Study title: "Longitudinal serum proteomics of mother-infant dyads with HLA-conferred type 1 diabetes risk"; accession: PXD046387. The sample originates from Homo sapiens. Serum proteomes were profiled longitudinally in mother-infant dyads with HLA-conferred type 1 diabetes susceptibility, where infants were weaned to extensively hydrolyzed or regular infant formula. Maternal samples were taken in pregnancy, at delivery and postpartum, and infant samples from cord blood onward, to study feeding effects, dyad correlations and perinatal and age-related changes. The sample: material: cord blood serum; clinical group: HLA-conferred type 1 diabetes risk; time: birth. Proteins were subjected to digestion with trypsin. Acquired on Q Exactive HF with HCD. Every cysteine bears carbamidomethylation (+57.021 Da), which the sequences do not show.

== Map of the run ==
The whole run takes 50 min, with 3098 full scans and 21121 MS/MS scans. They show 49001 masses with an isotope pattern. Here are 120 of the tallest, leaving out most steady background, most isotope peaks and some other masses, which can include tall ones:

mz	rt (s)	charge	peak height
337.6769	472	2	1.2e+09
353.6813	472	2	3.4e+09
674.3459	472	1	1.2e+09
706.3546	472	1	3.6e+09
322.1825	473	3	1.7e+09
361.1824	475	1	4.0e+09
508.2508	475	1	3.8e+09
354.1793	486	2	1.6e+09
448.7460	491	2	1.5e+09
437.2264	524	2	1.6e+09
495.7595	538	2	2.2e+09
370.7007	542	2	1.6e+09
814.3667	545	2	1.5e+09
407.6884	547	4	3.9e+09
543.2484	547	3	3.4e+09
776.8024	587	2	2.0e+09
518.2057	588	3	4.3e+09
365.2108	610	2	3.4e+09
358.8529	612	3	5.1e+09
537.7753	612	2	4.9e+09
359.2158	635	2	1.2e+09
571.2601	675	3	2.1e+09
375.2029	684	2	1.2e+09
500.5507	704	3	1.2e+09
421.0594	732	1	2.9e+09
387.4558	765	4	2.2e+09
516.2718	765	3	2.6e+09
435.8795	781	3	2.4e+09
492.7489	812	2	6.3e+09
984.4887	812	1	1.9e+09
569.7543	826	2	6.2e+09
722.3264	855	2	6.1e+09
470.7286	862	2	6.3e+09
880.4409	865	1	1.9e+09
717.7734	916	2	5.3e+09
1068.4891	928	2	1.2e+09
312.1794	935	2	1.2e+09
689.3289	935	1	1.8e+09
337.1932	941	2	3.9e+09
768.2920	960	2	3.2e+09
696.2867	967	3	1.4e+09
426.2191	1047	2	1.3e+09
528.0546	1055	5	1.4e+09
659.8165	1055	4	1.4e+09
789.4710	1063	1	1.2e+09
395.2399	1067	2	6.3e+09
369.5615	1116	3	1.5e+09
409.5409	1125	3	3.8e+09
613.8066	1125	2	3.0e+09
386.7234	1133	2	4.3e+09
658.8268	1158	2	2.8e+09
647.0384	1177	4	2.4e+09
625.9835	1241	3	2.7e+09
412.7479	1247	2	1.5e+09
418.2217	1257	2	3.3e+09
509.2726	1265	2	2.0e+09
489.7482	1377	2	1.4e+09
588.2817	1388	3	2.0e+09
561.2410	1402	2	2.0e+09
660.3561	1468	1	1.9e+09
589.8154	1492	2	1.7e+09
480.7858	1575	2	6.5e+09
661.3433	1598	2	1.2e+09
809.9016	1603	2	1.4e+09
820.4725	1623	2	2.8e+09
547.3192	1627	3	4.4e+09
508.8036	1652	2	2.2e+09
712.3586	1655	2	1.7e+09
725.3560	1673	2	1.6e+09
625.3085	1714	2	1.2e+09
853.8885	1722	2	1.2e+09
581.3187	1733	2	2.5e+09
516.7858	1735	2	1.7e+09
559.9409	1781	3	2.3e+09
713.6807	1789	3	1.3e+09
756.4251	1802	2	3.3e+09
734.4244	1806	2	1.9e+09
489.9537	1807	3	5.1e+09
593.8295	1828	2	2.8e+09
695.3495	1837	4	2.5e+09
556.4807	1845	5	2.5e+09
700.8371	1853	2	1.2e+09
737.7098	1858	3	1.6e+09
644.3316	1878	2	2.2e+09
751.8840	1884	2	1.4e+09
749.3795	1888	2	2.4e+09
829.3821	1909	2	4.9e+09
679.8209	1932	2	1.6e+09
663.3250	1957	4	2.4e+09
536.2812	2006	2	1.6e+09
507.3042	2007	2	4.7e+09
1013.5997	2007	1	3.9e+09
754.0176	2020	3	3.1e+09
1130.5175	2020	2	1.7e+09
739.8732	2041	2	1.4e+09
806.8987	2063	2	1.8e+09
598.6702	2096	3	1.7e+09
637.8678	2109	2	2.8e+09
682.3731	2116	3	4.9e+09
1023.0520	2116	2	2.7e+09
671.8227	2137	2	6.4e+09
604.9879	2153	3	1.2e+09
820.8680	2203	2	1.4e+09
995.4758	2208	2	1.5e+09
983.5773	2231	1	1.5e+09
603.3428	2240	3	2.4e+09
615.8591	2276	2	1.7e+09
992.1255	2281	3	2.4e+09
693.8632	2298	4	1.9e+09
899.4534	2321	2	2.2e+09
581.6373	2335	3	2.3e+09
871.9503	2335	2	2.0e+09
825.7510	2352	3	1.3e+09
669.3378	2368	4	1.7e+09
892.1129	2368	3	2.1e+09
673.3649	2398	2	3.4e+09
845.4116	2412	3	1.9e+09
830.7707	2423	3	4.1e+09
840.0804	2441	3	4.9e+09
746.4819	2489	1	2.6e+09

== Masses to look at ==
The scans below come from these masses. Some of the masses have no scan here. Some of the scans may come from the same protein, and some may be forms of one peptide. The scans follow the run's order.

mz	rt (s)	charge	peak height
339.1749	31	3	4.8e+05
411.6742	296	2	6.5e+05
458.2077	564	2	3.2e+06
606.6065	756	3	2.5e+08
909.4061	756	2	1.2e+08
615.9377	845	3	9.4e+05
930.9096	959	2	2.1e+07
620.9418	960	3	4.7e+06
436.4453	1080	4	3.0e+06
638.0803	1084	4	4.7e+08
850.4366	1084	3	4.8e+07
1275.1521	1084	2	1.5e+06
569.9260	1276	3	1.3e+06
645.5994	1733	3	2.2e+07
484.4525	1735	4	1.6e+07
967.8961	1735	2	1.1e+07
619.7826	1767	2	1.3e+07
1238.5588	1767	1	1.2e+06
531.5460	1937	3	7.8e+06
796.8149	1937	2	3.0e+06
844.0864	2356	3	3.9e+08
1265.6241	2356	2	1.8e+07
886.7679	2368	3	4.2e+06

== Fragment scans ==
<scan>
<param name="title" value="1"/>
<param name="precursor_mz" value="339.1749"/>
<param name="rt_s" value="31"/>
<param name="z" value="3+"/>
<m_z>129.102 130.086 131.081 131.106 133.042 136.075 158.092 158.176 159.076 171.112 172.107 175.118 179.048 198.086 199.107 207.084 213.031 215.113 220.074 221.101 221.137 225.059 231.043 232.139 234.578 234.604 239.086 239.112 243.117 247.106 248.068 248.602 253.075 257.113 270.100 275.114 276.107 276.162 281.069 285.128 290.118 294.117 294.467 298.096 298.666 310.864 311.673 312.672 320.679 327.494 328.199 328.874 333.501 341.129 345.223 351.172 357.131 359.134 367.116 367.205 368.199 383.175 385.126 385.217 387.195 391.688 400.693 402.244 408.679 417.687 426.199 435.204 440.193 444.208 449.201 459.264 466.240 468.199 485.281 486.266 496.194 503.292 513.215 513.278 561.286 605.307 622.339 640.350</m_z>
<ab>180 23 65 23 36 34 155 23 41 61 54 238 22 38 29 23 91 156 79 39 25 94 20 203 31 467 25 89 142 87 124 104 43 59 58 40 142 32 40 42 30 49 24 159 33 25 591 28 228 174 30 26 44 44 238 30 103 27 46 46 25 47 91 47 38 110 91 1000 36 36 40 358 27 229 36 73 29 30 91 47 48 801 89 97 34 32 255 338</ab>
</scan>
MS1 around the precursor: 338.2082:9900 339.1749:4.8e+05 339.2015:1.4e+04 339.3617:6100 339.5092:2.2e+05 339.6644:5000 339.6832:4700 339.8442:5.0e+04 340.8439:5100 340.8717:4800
Annotated peaks:
175.118 y1
232.139 y2
345.223 y3
402.244 y4
503.292 y5
640.350 y6
320.679 y6 2+
400.693 y7 2+
444.208 y8 2+
257.113 b4 2+
158.092 y1-NH3
215.113 y2-NH3
328.199 y3-NH3
385.217 y4-NH3
485.281 y5-H2O
486.266 y5-NH3
622.339 y6-H2O
311.673 y6-H2O 2+
391.688 y7-H2O 2+
435.204 y8-H2O 2+
199.107 b2-NH3
359.134 b3-NH3
496.194 b4-NH3
248.602 b4-NH3 2+
333.501 precursor-NH3 3+
131.081 int(TG-CO)
159.076 int(TG)
171.112 int(GL)
220.074 int(SC-CO)
221.101 int(HT-H2O)
239.112 int(HT)
248.068 int(SC)
270.100 int(CH-CO)
298.096 int(CH)
367.116 int(SCH-H2O)
385.126 int(SCH)
133.042 Imm-C(cam)
Shortlist:
#1 KSCHTGLGR (99%)
Protein: Serotransferrin (TF, P02787)

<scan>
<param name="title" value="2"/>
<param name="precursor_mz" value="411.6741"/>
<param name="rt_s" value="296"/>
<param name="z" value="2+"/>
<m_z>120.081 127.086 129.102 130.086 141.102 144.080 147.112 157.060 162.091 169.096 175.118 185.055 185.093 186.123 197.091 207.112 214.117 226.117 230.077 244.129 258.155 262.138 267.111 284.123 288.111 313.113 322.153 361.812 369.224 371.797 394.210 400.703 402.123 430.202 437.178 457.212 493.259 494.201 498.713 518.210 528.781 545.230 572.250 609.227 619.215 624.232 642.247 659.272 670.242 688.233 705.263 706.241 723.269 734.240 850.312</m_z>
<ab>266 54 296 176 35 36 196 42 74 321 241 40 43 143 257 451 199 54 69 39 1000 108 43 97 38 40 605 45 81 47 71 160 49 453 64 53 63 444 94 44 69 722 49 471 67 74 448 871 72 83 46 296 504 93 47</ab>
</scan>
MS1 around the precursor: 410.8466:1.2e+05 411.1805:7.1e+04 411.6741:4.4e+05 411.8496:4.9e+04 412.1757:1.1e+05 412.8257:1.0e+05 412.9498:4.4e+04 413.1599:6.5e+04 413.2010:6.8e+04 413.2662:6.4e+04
Annotated peaks:
175.118 y1
322.153 y2
437.178 y3
494.201 y4
609.227 y5
723.269 y6
214.117 b2
258.155 y2-CH4SO
430.202 y4-CH4SO
545.230 y5-CH4SO
659.272 y6-CH4SO
705.263 y6-H2O
706.241 y6-NH3
197.091 b2-NH3
186.123 a2
402.123 int(NDGD)
Shortlist:
#1 VNDGDM(+15.99)R (99%)
Protein: Galectin-3-binding protein (LGALS3BP, Q08380)

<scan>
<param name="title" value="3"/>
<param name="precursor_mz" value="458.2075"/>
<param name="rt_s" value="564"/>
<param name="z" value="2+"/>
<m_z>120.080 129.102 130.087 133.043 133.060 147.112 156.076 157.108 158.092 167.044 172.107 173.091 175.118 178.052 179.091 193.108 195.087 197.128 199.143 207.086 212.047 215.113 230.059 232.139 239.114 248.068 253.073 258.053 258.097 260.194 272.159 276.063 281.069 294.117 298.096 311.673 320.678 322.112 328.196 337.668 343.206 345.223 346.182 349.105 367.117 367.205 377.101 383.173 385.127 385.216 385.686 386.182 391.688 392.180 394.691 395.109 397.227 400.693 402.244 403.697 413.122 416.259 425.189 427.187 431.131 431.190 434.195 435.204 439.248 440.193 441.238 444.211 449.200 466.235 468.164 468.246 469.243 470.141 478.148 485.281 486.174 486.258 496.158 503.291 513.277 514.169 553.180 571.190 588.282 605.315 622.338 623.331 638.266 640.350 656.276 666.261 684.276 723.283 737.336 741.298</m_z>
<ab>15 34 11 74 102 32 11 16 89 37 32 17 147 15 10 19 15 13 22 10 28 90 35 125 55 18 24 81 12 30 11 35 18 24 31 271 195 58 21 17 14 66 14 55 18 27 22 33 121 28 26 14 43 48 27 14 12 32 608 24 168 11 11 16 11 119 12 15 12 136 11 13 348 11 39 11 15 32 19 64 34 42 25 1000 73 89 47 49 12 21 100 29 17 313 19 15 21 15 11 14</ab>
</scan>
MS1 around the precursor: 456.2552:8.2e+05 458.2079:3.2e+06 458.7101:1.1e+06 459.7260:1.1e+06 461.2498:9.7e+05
Relative to scan 1, the neutral mass is about 100.10 Da lighter. The peaks in common include that scan's y1, y2, y3, y4, y5, y6, y6 2+ and y7 2+.
Annotated peaks:
175.118 y1
232.139 y2
345.223 y3
402.244 y4
503.291 y5
640.350 y6
320.678 y6 2+
400.693 y7 2+
276.063 b2
413.122 b3
514.169 b4
571.190 b5
684.276 b6
741.298 b7
157.108 y1-H2O
158.092 y1-NH3
215.113 y2-NH3
328.196 y3-NH3
385.216 y4-NH3
485.281 y5-H2O
622.338 y6-H2O
311.673 y6-H2O 2+
391.688 y7-H2O 2+
392.180 y7-NH3 2+
258.053 b2-H2O
395.109 b3-H2O
496.158 b4-H2O
553.180 b5-H2O
666.261 b6-H2O
723.283 b7-H2O
248.068 a2
385.127 a3
486.174 a4
656.276 a6
449.200 precursor-H2O 2+
239.114 int(HT)
272.159 int(TGL)
298.096 int(CH)
133.043 Imm-C(cam)
Shortlist:
#1 (+27.99)-SCHTGLGR (85%)
#2 S(+27.99)CHTGLGR (5%)
Protein: Serotransferrin (TF, P02787)

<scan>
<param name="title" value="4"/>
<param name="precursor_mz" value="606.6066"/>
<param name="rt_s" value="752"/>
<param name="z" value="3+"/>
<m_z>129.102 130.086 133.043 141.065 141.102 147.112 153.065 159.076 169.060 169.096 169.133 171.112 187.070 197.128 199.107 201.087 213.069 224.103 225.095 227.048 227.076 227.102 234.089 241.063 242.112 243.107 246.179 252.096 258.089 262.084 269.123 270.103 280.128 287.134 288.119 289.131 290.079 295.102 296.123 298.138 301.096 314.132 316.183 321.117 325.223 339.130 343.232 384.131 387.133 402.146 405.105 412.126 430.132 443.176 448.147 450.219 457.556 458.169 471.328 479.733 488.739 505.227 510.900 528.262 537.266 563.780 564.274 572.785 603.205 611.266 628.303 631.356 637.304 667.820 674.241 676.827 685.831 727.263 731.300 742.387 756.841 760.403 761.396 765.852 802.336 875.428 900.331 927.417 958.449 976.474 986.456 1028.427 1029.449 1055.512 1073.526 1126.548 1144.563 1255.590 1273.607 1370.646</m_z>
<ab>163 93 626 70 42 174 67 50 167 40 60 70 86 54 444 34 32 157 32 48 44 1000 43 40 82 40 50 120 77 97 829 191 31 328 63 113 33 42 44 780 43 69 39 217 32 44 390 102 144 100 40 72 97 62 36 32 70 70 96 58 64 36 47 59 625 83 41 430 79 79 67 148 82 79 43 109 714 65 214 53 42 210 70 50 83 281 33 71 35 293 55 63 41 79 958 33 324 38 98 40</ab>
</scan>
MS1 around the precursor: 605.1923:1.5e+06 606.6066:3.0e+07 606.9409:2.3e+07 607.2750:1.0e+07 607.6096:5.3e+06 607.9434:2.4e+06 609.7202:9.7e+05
Annotated peaks:
147.112 y1
246.179 y2
343.232 y3
471.328 y4
631.356 y5
316.183 y5 2+
760.403 y6
875.428 y7
976.474 y8
488.739 y8 2+
1073.526 y9
537.266 y9 2+
1144.563 y10
572.785 y10 2+
1273.607 y11
637.304 y11 2+
1370.646 y12
685.831 y12 2+
765.852 y13 2+
510.900 y13 3+
187.070 b2
288.119 b3
448.147 b4
674.241 b6
129.102 y1-H2O
130.086 y1-NH3
325.223 y3-H2O
742.387 y6-H2O
479.733 y8-H2O 2+
1055.512 y9-H2O
528.262 y9-H2O 2+
1126.548 y10-H2O
563.780 y10-H2O 2+
564.274 y10-NH3 2+
1255.590 y11-H2O
628.303 y11-H2O 2+
676.827 y12-H2O 2+
756.841 y13-H2O 2+
169.060 b2-H2O
270.103 b3-H2O
430.132 b4-H2O
727.263 b7-H2O
159.076 a2
141.102 int(AP-CO)
169.096 int(AP)
169.133 int(PV-CO)
171.112 int(PT-CO)
197.128 int(PV)
199.107 int(PT)
201.087 int(EA)
227.102 int(PE)
234.089 int(TC-CO)
258.089 int(CP)
262.084 int(TC)
280.128 int(PEA-H2O)
289.131 int(CK)
290.079 int(EC)
296.123 int(PTD-H2O)
298.138 int(PEA)
314.132 int(PTD)
387.133 int(CPE)
405.105 int(DEC)
443.176 int(PTDE)
458.169 int(CPEA)
603.205 int(PTDEC)
611.266 int(PEAPTD)
731.300 int(PTDECK)
133.043 Imm-C(cam)
Shortlist:
#1 EGTCPEAPTDECKPVK (99%)
Protein: Serotransferrin (TF, P02787)

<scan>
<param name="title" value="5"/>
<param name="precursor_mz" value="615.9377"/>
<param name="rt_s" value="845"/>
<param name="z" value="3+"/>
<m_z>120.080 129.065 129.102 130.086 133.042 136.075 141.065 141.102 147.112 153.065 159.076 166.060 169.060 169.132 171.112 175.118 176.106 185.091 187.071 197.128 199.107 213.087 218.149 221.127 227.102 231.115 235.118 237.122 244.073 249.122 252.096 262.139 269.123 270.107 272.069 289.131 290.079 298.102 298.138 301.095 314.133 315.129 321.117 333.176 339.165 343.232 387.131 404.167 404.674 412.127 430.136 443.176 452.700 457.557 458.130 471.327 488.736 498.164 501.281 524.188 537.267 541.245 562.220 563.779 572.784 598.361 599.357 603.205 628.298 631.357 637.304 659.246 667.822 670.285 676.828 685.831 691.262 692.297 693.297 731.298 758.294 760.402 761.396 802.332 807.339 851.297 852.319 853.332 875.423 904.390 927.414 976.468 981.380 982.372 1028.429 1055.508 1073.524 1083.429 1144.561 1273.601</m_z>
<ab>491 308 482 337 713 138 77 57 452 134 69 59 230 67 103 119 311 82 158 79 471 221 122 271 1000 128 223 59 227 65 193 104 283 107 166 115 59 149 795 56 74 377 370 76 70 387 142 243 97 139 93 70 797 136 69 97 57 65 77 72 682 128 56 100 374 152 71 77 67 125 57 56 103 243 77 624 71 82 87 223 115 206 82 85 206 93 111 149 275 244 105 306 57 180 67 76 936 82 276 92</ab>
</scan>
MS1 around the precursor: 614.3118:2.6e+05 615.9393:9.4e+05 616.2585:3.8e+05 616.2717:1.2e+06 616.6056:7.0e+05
Compared with scan 4, this peptide measures about 27.99 Da heavier. The peaks in common include that scan's y8 2+, y9, y9 2+, y10, y10 2+, y11, y11 2+ and y12 2+.
Annotated peaks:
147.112 y1
343.232 y3
471.327 y4
631.357 y5
760.402 y6
875.423 y7
976.468 y8
488.736 y8 2+
1073.524 y9
537.267 y9 2+
1144.561 y10
572.784 y10 2+
1273.601 y11
637.304 y11 2+
685.831 y12 2+
187.071 b2
129.102 y1-H2O
130.086 y1-NH3
1055.508 y9-H2O
563.779 y10-H2O 2+
628.298 y11-H2O 2+
676.828 y12-H2O 2+
169.060 b2-H2O
298.102 b3-H2O
458.130 b4-H2O
852.319 b8-H2O
159.076 a2
298.138 int(PEA)
314.133 int(PTD)
387.131 int(T(+27.99)CP)
443.176 int(PTDE)
603.205 int(PTDEC)
731.298 int(PTDECK)
133.042 Imm-C(cam)
Shortlist:
#1 EGT(+27.99)CPEAPTDECKPVK (90%)
Protein: Serotransferrin (TF, P02787)

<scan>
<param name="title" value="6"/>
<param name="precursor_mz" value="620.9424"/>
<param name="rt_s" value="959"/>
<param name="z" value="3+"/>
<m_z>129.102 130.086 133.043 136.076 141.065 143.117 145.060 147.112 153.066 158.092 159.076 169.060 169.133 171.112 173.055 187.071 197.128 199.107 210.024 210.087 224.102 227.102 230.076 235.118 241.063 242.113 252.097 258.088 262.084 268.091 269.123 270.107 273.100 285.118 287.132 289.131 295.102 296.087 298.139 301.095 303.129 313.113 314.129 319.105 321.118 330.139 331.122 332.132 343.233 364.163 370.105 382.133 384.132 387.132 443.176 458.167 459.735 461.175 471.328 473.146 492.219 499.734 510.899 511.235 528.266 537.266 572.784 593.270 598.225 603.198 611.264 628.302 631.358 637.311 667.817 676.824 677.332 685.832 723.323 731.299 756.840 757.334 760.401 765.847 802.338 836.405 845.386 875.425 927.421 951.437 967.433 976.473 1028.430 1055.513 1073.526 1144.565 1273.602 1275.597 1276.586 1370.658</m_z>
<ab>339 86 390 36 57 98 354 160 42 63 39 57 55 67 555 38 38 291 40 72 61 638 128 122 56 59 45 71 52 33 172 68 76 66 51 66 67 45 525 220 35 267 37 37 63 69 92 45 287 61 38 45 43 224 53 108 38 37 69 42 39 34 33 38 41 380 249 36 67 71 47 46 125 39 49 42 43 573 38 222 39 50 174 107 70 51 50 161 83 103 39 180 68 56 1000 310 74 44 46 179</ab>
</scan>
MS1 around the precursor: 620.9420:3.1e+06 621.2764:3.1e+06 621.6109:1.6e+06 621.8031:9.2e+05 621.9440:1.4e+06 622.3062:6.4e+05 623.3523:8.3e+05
Relative to scan 4, the neutral mass is about 43.01 Da heavier. Recurring here: that scan's y10, y10 2+, y11, y11 2+, y12, y12 2+, y13 2+ and y13 3+. Shifted by that mass: scan 4's b2 to 230.076, b3 to 331.122.
Annotated peaks:
147.112 y1
343.233 y3
471.328 y4
631.358 y5
760.401 y6
875.425 y7
976.473 y8
1073.526 y9
537.266 y9 2+
1144.565 y10
572.784 y10 2+
1273.602 y11
637.311 y11 2+
1370.658 y12
685.832 y12 2+
765.847 y13 2+
510.899 y13 3+
173.055 b1
230.076 b2
331.122 b3
129.102 y1-H2O
130.086 y1-NH3
1055.513 y9-H2O
528.266 y9-H2O 2+
628.302 y11-H2O 2+
676.824 y12-H2O 2+
756.840 y13-H2O 2+
757.334 y13-NH3 2+
313.113 b3-H2O
473.146 b4-H2O
145.060 a1
303.129 a3
141.065 int(GT-H2O)
159.076 int(GT)
169.133 int(PV-CO)
171.112 int(PT-CO)
197.128 int(PV)
199.107 int(PT)
227.102 int(PE)
258.088 int(CP)
262.084 int(TC)
289.131 int(CK)
298.139 int(PEA)
301.095 int(GTC-H2O)
319.105 int(GTC)
387.132 int(CPE)
443.176 int(PTDE)
458.167 int(CPEA)
611.264 int(PEAPTD)
731.299 int(PTDECK)
133.043 Imm-C(cam)
511.235 y13 3+ isotope
Shortlist:
#1 (+43.01)-EGTCPEAPTDECKPVK (85%)
Protein: Serotransferrin (TF, P02787)

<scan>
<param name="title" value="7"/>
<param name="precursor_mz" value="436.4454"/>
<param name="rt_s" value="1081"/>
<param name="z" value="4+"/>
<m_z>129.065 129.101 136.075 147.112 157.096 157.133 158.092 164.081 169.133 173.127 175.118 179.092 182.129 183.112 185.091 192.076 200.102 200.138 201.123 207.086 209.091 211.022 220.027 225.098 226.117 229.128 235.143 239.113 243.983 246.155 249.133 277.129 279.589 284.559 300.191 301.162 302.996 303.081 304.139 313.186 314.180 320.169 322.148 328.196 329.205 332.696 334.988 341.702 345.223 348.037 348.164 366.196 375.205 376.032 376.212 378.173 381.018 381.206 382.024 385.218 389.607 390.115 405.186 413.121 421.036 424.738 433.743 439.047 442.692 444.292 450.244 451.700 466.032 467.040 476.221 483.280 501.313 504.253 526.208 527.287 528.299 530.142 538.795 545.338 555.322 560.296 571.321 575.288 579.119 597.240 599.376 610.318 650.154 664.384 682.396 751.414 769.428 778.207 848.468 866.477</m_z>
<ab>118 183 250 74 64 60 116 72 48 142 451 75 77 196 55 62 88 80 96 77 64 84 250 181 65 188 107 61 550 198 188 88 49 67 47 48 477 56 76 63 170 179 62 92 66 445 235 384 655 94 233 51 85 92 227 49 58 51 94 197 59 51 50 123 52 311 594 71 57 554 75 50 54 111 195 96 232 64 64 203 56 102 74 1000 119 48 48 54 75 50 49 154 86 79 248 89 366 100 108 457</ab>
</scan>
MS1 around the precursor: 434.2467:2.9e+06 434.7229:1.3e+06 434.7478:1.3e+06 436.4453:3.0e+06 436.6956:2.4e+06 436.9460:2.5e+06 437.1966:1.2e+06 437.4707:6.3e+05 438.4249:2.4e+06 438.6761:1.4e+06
Annotated peaks:
175.118 y1
246.155 y2
345.223 y3
444.292 y4
545.338 y5
682.396 y6
341.702 y6 2+
769.428 y7
385.218 y7 2+
866.477 y8
433.743 y8 2+
483.280 y9 2+
466.032 b3
579.119 b4
650.154 b5
778.207 b6
389.607 b6 2+
158.092 y1-NH3
229.128 y2-NH3
328.196 y3-NH3
664.384 y6-H2O
332.696 y6-H2O 2+
751.414 y7-H2O
376.212 y7-H2O 2+
848.468 y8-H2O
424.738 y8-H2O 2+
538.795 y10-NH3 2+
157.096 int(PS-CO)
173.127 int(TV-CO)
183.112 int(TV-H2O)
185.091 int(PS)
200.102 int(AQ)
201.123 int(TV)
207.086 int(SH-H2O)
225.098 int(SH)
239.113 int(HT)
300.191 int(TVV)
304.139 int(PSH-H2O)
313.186 int(LAQ)
322.148 int(PSH)
450.244 int(HLAQ)
Shortlist:
#1 DCHLAQVPSHTVVAR with an iron(III) ion in place of three protons (+52.911 Da) (unlocalised) (90%)
Protein: Serotransferrin (TF, P02787)

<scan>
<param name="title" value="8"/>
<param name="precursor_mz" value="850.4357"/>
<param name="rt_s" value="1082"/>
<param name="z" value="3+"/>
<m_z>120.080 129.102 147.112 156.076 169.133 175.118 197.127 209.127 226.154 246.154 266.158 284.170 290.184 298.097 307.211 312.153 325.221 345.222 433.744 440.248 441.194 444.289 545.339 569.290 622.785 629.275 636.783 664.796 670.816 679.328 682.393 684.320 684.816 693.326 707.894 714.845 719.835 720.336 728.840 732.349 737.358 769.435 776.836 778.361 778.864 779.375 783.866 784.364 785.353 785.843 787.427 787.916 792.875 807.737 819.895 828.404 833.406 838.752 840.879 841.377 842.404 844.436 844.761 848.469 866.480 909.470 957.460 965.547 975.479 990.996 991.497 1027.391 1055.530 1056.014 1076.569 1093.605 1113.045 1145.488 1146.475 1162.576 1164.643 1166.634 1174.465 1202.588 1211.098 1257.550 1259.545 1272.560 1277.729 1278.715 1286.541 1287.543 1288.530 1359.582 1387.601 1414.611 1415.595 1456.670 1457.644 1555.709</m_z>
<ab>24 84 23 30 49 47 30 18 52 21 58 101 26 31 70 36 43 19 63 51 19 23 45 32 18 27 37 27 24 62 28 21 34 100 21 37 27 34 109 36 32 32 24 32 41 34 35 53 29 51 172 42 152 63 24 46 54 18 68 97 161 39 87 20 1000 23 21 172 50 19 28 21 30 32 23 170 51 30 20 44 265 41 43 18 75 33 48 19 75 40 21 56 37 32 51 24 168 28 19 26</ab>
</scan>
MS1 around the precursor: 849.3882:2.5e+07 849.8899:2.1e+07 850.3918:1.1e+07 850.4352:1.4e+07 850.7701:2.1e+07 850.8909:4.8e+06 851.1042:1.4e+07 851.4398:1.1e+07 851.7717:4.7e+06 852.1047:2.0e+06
Compared with scan 7, this peptide measures about 806.53 Da heavier. Shared peaks include scan 7's y2, y3, y4, y5, y6, y7, y8 and y8 2+. Moved by the same mass, divided by the ion's charge: scan 7's b3 to 1272.560 (b10 here), b5 to 1456.670 (b12 here), b6 2+ to 792.875 (b13 2+ here).
Annotated peaks:
175.118 y1
246.154 y2
345.222 y3
444.289 y4
545.339 y5
682.393 y6
769.435 y7
866.480 y8
433.744 y8 2+
965.547 y9
1093.605 y10
1164.643 y11
1277.729 y12
707.894 y13 2+
787.916 y14 2+
909.470 y16 2+
990.996 y17 2+
1055.530 y18 2+
1113.045 y19 2+
1162.576 y20 2+
1211.098 y21 2+
807.737 y21 3+
226.154 b2
325.221 b3
440.248 b4
569.290 b5
732.349 b6
975.479 b8
1272.560 b10
636.783 b10 2+
693.326 b11 2+
1456.670 b12
728.840 b12 2+
792.875 b13 2+
842.404 b14 2+
848.469 y8-H2O
1076.569 y10-NH3
1202.588 y21-NH3 2+
209.127 b2-NH3
307.211 b3-H2O
957.460 b8-H2O
684.320 b11-H2O 2+
684.816 b11-NH3 2+
719.835 b12-H2O 2+
720.336 b12-NH3 2+
783.866 b13-H2O 2+
784.364 b13-NH3 2+
833.406 b14-H2O 2+
844.436 precursor-H2O 3+
844.761 precursor-NH3 3+
169.133 int(PV-CO)
197.127 int(PV)
298.097 int(CH)
312.153 int(PVD)
441.194 int(PVDE)
991.497 y17 2+ isotope
Shortlist:
#1 KPVDEYKDCHLAQVPSHTVVAR (99%)
Protein: Serotransferrin (TF, P02787)

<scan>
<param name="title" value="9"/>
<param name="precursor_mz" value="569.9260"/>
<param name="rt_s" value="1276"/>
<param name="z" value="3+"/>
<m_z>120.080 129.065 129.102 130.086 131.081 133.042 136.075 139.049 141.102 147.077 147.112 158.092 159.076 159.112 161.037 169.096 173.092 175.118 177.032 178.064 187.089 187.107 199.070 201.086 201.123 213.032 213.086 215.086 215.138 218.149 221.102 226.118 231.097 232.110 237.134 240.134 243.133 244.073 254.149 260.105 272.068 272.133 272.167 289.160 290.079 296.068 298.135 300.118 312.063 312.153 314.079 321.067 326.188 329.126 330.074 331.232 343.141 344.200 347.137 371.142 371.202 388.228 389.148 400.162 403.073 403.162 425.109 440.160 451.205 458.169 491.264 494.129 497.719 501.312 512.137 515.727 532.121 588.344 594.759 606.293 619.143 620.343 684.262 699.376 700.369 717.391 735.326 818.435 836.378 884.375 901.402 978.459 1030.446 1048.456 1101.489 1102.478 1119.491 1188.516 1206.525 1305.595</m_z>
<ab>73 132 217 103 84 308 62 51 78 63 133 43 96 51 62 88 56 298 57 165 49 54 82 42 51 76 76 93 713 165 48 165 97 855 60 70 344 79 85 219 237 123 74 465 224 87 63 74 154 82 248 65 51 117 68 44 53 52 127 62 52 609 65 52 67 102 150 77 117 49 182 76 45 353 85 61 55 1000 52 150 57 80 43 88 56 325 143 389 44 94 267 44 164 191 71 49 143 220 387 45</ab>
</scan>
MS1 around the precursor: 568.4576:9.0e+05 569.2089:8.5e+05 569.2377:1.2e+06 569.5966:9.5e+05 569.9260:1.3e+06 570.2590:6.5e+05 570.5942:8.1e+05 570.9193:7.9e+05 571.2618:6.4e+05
Annotated peaks:
147.112 y1
218.149 y2
331.232 y3
491.264 y4
606.293 y5
735.326 y6
836.378 y7
1048.456 y9
1119.491 y10
1206.525 y11
1305.595 y12
243.133 b2
403.162 b3
129.102 y1-H2O
130.086 y1-NH3
201.123 y2-NH3
901.402 y8-H2O
451.205 y8-H2O 2+
1030.446 y9-H2O
515.727 y9-H2O 2+
1101.489 y10-H2O
1188.516 y11-H2O
594.759 y11-H2O 2+
215.138 a2
329.126 int(CVS-H2O)
347.137 int(CVS)
389.148 int(ECV)
133.042 Imm-C(cam)
Shortlist:
#1 IECVSAET(-18.01)TEDCIAK (75%)
#2 IECVSAE(-18.01)TTEDCIAK (10%)
Protein: Serotransferrin (TF, P02787)

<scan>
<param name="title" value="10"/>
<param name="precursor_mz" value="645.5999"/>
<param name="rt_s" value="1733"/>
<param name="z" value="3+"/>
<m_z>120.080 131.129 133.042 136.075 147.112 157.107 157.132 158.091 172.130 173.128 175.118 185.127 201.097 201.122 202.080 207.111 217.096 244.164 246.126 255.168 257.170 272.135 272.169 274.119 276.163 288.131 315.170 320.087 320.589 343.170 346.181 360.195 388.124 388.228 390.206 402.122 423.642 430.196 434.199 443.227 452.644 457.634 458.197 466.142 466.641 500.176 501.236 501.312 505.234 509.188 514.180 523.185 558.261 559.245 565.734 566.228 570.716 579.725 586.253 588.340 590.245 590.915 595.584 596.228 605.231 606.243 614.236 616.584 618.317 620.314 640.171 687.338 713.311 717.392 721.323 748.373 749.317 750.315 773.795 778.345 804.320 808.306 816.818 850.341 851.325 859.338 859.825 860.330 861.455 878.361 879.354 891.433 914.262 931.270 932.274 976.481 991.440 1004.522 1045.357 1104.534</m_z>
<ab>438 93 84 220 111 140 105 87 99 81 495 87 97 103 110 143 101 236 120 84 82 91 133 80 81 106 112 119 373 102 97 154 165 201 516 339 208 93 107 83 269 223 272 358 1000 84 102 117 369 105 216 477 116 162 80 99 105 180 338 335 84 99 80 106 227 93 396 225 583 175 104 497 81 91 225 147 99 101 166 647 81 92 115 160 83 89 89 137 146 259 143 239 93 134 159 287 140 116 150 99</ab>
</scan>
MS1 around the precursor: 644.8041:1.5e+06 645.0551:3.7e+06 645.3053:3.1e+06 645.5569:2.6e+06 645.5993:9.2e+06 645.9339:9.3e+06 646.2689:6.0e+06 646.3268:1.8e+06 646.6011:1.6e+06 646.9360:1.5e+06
Annotated peaks:
175.118 y1
276.163 y2
390.206 y3
505.234 y4
618.317 y5
778.345 y6
891.433 y7
1004.522 y8
343.170 b3
458.197 b4
586.253 b5
749.317 b6
931.270 b7
466.142 b7 2+
157.107 y1-H2O
158.091 y1-NH3
570.716 b9-NH3 2+
558.261 a5
721.323 a6
133.042 Imm-C(cam)
136.075 Imm-Y
932.274 b7 isotope
Shortlist:
#1 ADRDQYELLCLDNTR plus an iron(III) ion in place of three protons (+52.911 Da), site not determined (90%)
Protein: Serotransferrin (TF, P02787)

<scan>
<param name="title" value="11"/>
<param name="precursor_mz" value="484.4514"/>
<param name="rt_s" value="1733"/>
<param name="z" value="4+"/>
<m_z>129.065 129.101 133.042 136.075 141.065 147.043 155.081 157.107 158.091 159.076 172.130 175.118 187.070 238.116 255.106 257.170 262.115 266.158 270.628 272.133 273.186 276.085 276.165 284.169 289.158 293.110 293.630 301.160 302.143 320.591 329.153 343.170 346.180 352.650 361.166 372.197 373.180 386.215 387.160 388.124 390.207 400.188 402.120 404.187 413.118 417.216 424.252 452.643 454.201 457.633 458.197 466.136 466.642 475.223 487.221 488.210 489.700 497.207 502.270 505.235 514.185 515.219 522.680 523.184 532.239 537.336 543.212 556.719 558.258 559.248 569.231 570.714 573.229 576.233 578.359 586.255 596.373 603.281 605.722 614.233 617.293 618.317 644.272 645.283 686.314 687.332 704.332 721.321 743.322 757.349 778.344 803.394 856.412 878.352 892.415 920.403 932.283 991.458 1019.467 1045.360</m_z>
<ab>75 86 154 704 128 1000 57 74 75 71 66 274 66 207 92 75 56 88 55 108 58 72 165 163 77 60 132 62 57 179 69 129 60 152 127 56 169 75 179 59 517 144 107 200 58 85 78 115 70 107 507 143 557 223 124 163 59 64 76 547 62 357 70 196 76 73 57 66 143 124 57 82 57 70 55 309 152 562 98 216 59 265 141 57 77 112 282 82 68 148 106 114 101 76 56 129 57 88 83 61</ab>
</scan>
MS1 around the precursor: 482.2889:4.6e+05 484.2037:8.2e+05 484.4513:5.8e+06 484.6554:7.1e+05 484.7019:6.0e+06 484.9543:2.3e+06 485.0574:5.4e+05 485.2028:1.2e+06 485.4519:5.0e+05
Same neutral mass as scan 10, at another charge and at about the same time. The peaks in common include that scan's b5, b7 2+, y1, y2, y3, y4, y5 and y6.
Annotated peaks:
175.118 y1
276.165 y2
390.207 y3
505.235 y4
618.317 y5
778.344 y6
187.070 b2
343.170 b3
458.197 b4
586.255 b5
293.630 b5 2+
466.136 b7 2+
522.680 b8 2+
157.107 y1-H2O
158.091 y1-NH3
372.197 y3-H2O
373.180 y3-NH3
487.221 y4-H2O
488.210 y4-NH3
569.231 b5-NH3
570.714 b9-NH3 2+
159.076 a2
558.258 a5
387.160 int(DRD)
400.188 int(RDQ)
515.219 int(DRDQ)
133.042 Imm-C(cam)
136.075 Imm-Y
Shortlist:
#1 ADRDQYELLCLDNTR with an iron(III) ion in place of three protons (+52.911 Da); the site is not settled (90%)
Protein: Serotransferrin (TF, P02787)

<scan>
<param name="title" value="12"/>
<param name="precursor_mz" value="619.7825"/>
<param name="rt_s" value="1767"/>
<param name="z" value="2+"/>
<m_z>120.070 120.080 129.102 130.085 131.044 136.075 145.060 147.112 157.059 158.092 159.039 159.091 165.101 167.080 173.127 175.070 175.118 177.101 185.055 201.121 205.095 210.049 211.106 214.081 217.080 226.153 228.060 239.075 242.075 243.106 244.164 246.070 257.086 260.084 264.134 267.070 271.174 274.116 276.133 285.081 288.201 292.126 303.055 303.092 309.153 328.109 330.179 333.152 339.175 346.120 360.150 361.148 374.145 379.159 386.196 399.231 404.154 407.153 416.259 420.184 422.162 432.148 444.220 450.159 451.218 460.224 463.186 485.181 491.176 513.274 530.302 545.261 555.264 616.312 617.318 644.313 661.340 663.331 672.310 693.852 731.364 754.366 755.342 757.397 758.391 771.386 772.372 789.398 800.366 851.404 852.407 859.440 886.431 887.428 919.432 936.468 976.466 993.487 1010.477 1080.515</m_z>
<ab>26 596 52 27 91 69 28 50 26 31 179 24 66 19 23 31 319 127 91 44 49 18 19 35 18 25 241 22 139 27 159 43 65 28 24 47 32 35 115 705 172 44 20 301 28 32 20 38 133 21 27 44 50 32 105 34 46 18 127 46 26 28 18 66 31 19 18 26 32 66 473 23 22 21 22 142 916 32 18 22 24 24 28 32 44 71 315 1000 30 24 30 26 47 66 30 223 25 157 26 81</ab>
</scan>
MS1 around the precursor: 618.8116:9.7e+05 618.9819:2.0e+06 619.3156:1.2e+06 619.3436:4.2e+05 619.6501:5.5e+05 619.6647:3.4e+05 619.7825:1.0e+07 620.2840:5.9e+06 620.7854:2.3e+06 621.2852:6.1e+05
Annotated peaks:
175.118 y1
288.201 y2
416.259 y3
530.302 y4
661.340 y5
789.398 y6
936.468 y7
993.487 y8
1080.515 y9
159.039 b1
246.070 b2
303.092 b3
450.159 b4
158.092 y1-NH3
271.174 y2-NH3
399.231 y3-NH3
513.274 y4-NH3
644.313 y5-NH3
772.372 y6-NH3
919.432 y7-NH3
460.224 y7-NH3 2+
976.466 y8-NH3
228.060 b2-H2O
285.081 b3-H2O
432.148 b4-H2O
131.044 a1
422.162 a4
145.060 int(SG)
177.101 int(GF-CO)
205.095 int(GF)
243.106 int(NQ)
274.116 int(SGF-H2O)
276.133 int(FQ)
292.126 int(SGF)
333.152 int(GFQ)
374.145 int(QMN)
420.184 int(SGFQ)
120.080 Imm-F
Shortlist:
#1 (+43.01)-DSGFQMNQLR (90%)
Protein: Serotransferrin (TF, P02787)

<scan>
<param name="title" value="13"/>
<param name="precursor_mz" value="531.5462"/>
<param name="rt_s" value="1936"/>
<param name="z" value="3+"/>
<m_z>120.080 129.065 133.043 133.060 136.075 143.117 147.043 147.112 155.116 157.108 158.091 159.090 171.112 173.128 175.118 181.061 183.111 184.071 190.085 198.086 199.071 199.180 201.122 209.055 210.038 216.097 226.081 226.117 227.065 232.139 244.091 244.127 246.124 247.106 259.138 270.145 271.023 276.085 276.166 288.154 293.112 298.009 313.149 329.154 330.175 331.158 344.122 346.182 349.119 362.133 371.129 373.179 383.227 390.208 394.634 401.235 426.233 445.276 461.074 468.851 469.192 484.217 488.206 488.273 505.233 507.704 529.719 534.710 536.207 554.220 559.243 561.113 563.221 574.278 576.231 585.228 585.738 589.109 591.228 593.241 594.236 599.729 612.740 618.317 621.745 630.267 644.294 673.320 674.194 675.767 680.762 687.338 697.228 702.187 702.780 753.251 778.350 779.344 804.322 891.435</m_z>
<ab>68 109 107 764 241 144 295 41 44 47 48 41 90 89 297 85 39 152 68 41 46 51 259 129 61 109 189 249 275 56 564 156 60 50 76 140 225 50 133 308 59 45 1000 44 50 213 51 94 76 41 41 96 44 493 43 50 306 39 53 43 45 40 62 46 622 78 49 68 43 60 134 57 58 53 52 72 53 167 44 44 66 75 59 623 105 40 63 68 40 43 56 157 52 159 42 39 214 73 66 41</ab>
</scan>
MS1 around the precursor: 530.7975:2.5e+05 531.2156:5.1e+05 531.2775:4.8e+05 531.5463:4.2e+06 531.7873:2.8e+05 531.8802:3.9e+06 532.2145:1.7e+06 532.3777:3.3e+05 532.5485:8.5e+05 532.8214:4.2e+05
Against scan 11, the neutral mass is about 342.16 Da lighter. Recurring here: scan 11's y1, y2, y3, y4, y5 and y6. Shifted by that mass: that scan's b5 to 244.091 (b2 here).
Annotated peaks:
175.118 y1
276.166 y2
390.208 y3
505.233 y4
618.317 y5
778.350 y6
891.435 y7
244.091 b2
589.109 b4
702.187 b5
157.108 y1-H2O
158.091 y1-NH3
259.138 y2-NH3
373.179 y3-NH3
488.206 y4-NH3
585.228 y9-NH3 2+
226.081 b2-H2O
227.065 b2-NH3
216.097 a2
561.113 a4
674.194 a5
133.043 Imm-C(cam)
136.075 Imm-Y
Shortlist:
#1 DQYELLCLDNTR + an iron(III) ion in place of three protons (+52.911 Da) (site open) (90%)
Protein: Serotransferrin (TF, P02787)

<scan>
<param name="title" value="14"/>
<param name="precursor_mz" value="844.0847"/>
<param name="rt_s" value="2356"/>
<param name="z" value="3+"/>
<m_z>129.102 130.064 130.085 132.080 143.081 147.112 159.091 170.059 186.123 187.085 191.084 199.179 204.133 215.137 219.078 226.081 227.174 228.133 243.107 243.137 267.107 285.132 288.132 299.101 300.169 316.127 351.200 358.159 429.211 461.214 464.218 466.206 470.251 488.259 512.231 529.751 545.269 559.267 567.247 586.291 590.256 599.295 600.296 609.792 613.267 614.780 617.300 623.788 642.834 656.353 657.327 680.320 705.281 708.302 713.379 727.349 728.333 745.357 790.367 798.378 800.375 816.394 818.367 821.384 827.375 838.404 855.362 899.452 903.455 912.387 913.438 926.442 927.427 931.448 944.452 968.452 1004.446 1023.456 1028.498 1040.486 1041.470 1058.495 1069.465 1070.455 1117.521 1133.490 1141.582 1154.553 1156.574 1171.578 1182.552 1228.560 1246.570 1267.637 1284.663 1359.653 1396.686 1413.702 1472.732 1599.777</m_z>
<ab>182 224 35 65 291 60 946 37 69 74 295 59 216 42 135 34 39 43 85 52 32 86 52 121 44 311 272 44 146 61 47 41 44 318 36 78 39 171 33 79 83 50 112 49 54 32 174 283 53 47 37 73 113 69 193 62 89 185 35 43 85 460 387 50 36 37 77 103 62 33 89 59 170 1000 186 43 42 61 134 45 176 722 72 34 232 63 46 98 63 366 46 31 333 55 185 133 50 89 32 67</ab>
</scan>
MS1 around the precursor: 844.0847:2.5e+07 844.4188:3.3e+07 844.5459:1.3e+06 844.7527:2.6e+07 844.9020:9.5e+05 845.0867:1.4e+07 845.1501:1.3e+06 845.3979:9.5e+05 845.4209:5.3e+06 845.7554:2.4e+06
Annotated peaks:
147.112 y1
204.133 y2
351.200 y3
488.259 y4
617.300 y5
745.357 y6
816.394 y7
944.452 y8
1058.495 y9
529.751 y9 2+
1171.578 y10
586.291 y10 2+
1284.663 y11
642.834 y11 2+
1413.702 y12
1599.777 y13
1156.574 y20 2+
219.078 b2
461.214 b5
590.256 b6
705.281 b7
818.367 b8
931.448 b9
1117.521 b10
559.267 b10 2+
1246.570 b11
623.788 b11 2+
1359.653 b12
1472.732 b13
129.102 y1-H2O
130.085 y1-NH3
186.123 y2-H2O
470.251 y4-H2O
599.295 y5-H2O
727.349 y6-H2O
728.333 y6-NH3
798.378 y7-H2O
926.442 y8-H2O
927.427 y8-NH3
464.218 y8-NH3 2+
1040.486 y9-H2O
1041.470 y9-NH3
1154.553 y10-NH3
1267.637 y11-NH3
1396.686 y12-NH3
913.438 b9-H2O
1228.560 b11-H2O
614.780 b11-H2O 2+
191.084 a2
790.367 a8
903.455 a9
838.404 precursor-NH3 3+
199.179 int(LI-CO)
227.174 int(LI)
228.133 int(LN)
243.107 int(NQ)
267.107 int(EH)
285.132 int(HF)
288.132 int(WE-CO)
300.169 int(IW)
316.127 int(WE)
358.159 int(EDL)
429.211 int(IWE)
159.091 Imm-W
Shortlist:
#1 SMGGKEDLIWELLNQAQEHFGK (99%)
Protein: Serotransferrin (TF, P02787)

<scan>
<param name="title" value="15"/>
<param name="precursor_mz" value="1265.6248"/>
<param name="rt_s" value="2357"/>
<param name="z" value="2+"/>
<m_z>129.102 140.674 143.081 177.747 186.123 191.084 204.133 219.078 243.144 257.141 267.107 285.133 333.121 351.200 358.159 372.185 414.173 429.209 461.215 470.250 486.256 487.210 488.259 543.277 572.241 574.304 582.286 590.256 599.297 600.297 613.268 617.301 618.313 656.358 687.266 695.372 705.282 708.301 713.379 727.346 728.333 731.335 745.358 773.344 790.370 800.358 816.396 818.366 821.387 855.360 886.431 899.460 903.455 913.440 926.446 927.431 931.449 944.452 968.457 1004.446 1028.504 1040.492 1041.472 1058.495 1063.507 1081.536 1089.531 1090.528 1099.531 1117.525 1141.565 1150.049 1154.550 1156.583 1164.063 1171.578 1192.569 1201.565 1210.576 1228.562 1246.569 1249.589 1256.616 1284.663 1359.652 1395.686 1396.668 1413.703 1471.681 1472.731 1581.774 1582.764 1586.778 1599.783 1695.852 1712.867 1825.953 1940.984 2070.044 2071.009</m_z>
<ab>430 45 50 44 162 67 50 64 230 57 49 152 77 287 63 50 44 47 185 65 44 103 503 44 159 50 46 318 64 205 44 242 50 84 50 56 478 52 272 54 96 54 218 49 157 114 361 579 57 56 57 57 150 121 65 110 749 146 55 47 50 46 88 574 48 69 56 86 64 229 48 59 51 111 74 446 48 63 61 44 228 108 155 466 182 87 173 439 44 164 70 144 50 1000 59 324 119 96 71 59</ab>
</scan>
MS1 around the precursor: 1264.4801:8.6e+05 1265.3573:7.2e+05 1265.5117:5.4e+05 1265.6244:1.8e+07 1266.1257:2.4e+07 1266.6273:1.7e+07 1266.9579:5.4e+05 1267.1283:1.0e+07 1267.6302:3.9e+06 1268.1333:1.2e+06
Same neutral mass as scan 14, at another charge and at about the same time. The peaks in common include scan 14's y7, y8, y9, y10, y11, y12, y13 and y20 2+.
Annotated peaks:
204.133 y2
351.200 y3
488.259 y4
617.301 y5
745.358 y6
816.396 y7
944.452 y8
1058.495 y9
1171.578 y10
1284.663 y11
1413.703 y12
1599.783 y13
1712.867 y14
1825.953 y15
1940.984 y16
1156.583 y20 2+
219.078 b2
333.121 b4
461.215 b5
590.256 b6
705.282 b7
818.366 b8
931.449 b9
1117.525 b10
1246.569 b11
1359.652 b12
1472.731 b13
1586.778 b14
1090.528 b19 2+
1164.063 b20 2+
1192.569 b21 2+
129.102 y1-H2O
186.123 y2-H2O
470.250 y4-H2O
727.346 y6-H2O
728.333 y6-NH3
926.446 y8-H2O
927.431 y8-NH3
1040.492 y9-H2O
1041.472 y9-NH3
1154.550 y10-NH3
1395.686 y12-H2O
1396.668 y12-NH3
1581.774 y13-H2O
1582.764 y13-NH3
1695.852 y14-NH3
572.241 b6-H2O
687.266 b7-H2O
800.358 b8-H2O
913.440 b9-H2O
1228.562 b11-H2O
191.084 a2
790.370 a8
903.455 a9
1089.531 a10
1256.616 precursor-H2O 2+
243.144 int(GGK)
257.141 int(HF-CO)
267.107 int(EH)
285.133 int(HF)
358.159 int(EDL)
372.185 int(GGKE)
414.173 int(EHF)
429.209 int(IWE)
486.256 int(KEDL)
Shortlist:
#1 SMGGKEDLIWELLNQAQEHFGK (99%)
Protein: Serotransferrin (TF, P02787)

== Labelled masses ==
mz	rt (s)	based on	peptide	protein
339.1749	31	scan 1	KSCHTGLGR	TF
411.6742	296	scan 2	VNDGDM(+15.99)R	LGALS3BP
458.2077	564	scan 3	(+27.99)-SCHTGLGR (site uncertain)	TF
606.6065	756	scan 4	EGTCPEAPTDECKPVK	TF
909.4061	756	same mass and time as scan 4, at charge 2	EGTCPEAPTDECKPVK	TF
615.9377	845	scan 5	EGT(+27.99)CPEAPTDECKPVK	TF
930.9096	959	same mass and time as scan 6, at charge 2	(+43.01)-EGTCPEAPTDECKPVK	TF
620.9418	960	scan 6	(+43.01)-EGTCPEAPTDECKPVK	TF
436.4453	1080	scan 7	DCHLAQVPSHTVVAR with an iron(III) ion in place of three protons (+52.911 Da); the site is not settled	TF
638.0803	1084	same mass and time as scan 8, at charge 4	KPVDEYKDCHLAQVPSHTVVAR	TF
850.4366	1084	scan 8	KPVDEYKDCHLAQVPSHTVVAR	TF
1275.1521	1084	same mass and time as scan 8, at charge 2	KPVDEYKDCHLAQVPSHTVVAR	TF
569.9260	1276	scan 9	IECVSAET(-18.01)TEDCIAK (site uncertain)	TF
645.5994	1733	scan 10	ADRDQYELLCLDNTR, carrying an iron(III) ion in place of three protons (+52.911 Da) at an undetermined site	TF
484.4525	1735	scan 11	ADRDQYELLCLDNTR with an iron(III) ion in place of three protons (+52.911 Da) (unlocalised)	TF
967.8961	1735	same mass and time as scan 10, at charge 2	ADRDQYELLCLDNTR and an iron(III) ion in place of three protons (+52.911 Da), position not fixed by the fragments	TF
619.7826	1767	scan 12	(+43.01)-DSGFQMNQLR	TF
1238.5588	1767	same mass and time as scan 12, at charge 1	(+43.01)-DSGFQMNQLR	TF
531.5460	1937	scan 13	DQYELLCLDNTR with an iron(III) ion in place of three protons (+52.911 Da); the site is not settled	TF
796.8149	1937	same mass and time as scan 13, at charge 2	DQYELLCLDNTR, carrying an iron(III) ion in place of three protons (+52.911 Da) at an undetermined site	TF
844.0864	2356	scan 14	SMGGKEDLIWELLNQAQEHFGK	TF
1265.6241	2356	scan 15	SMGGKEDLIWELLNQAQEHFGK	TF
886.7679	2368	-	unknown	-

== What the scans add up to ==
- Scans 1, 3, 4, 5, 6, 7, 8, 9, 10, 11, 12, 13, 14 and 15: 10 peptides of Serotransferrin (TF, P02787). These scans cover residues 123-132, 135-143, 237-295, 347-362 and 385-399 of its 698 residues.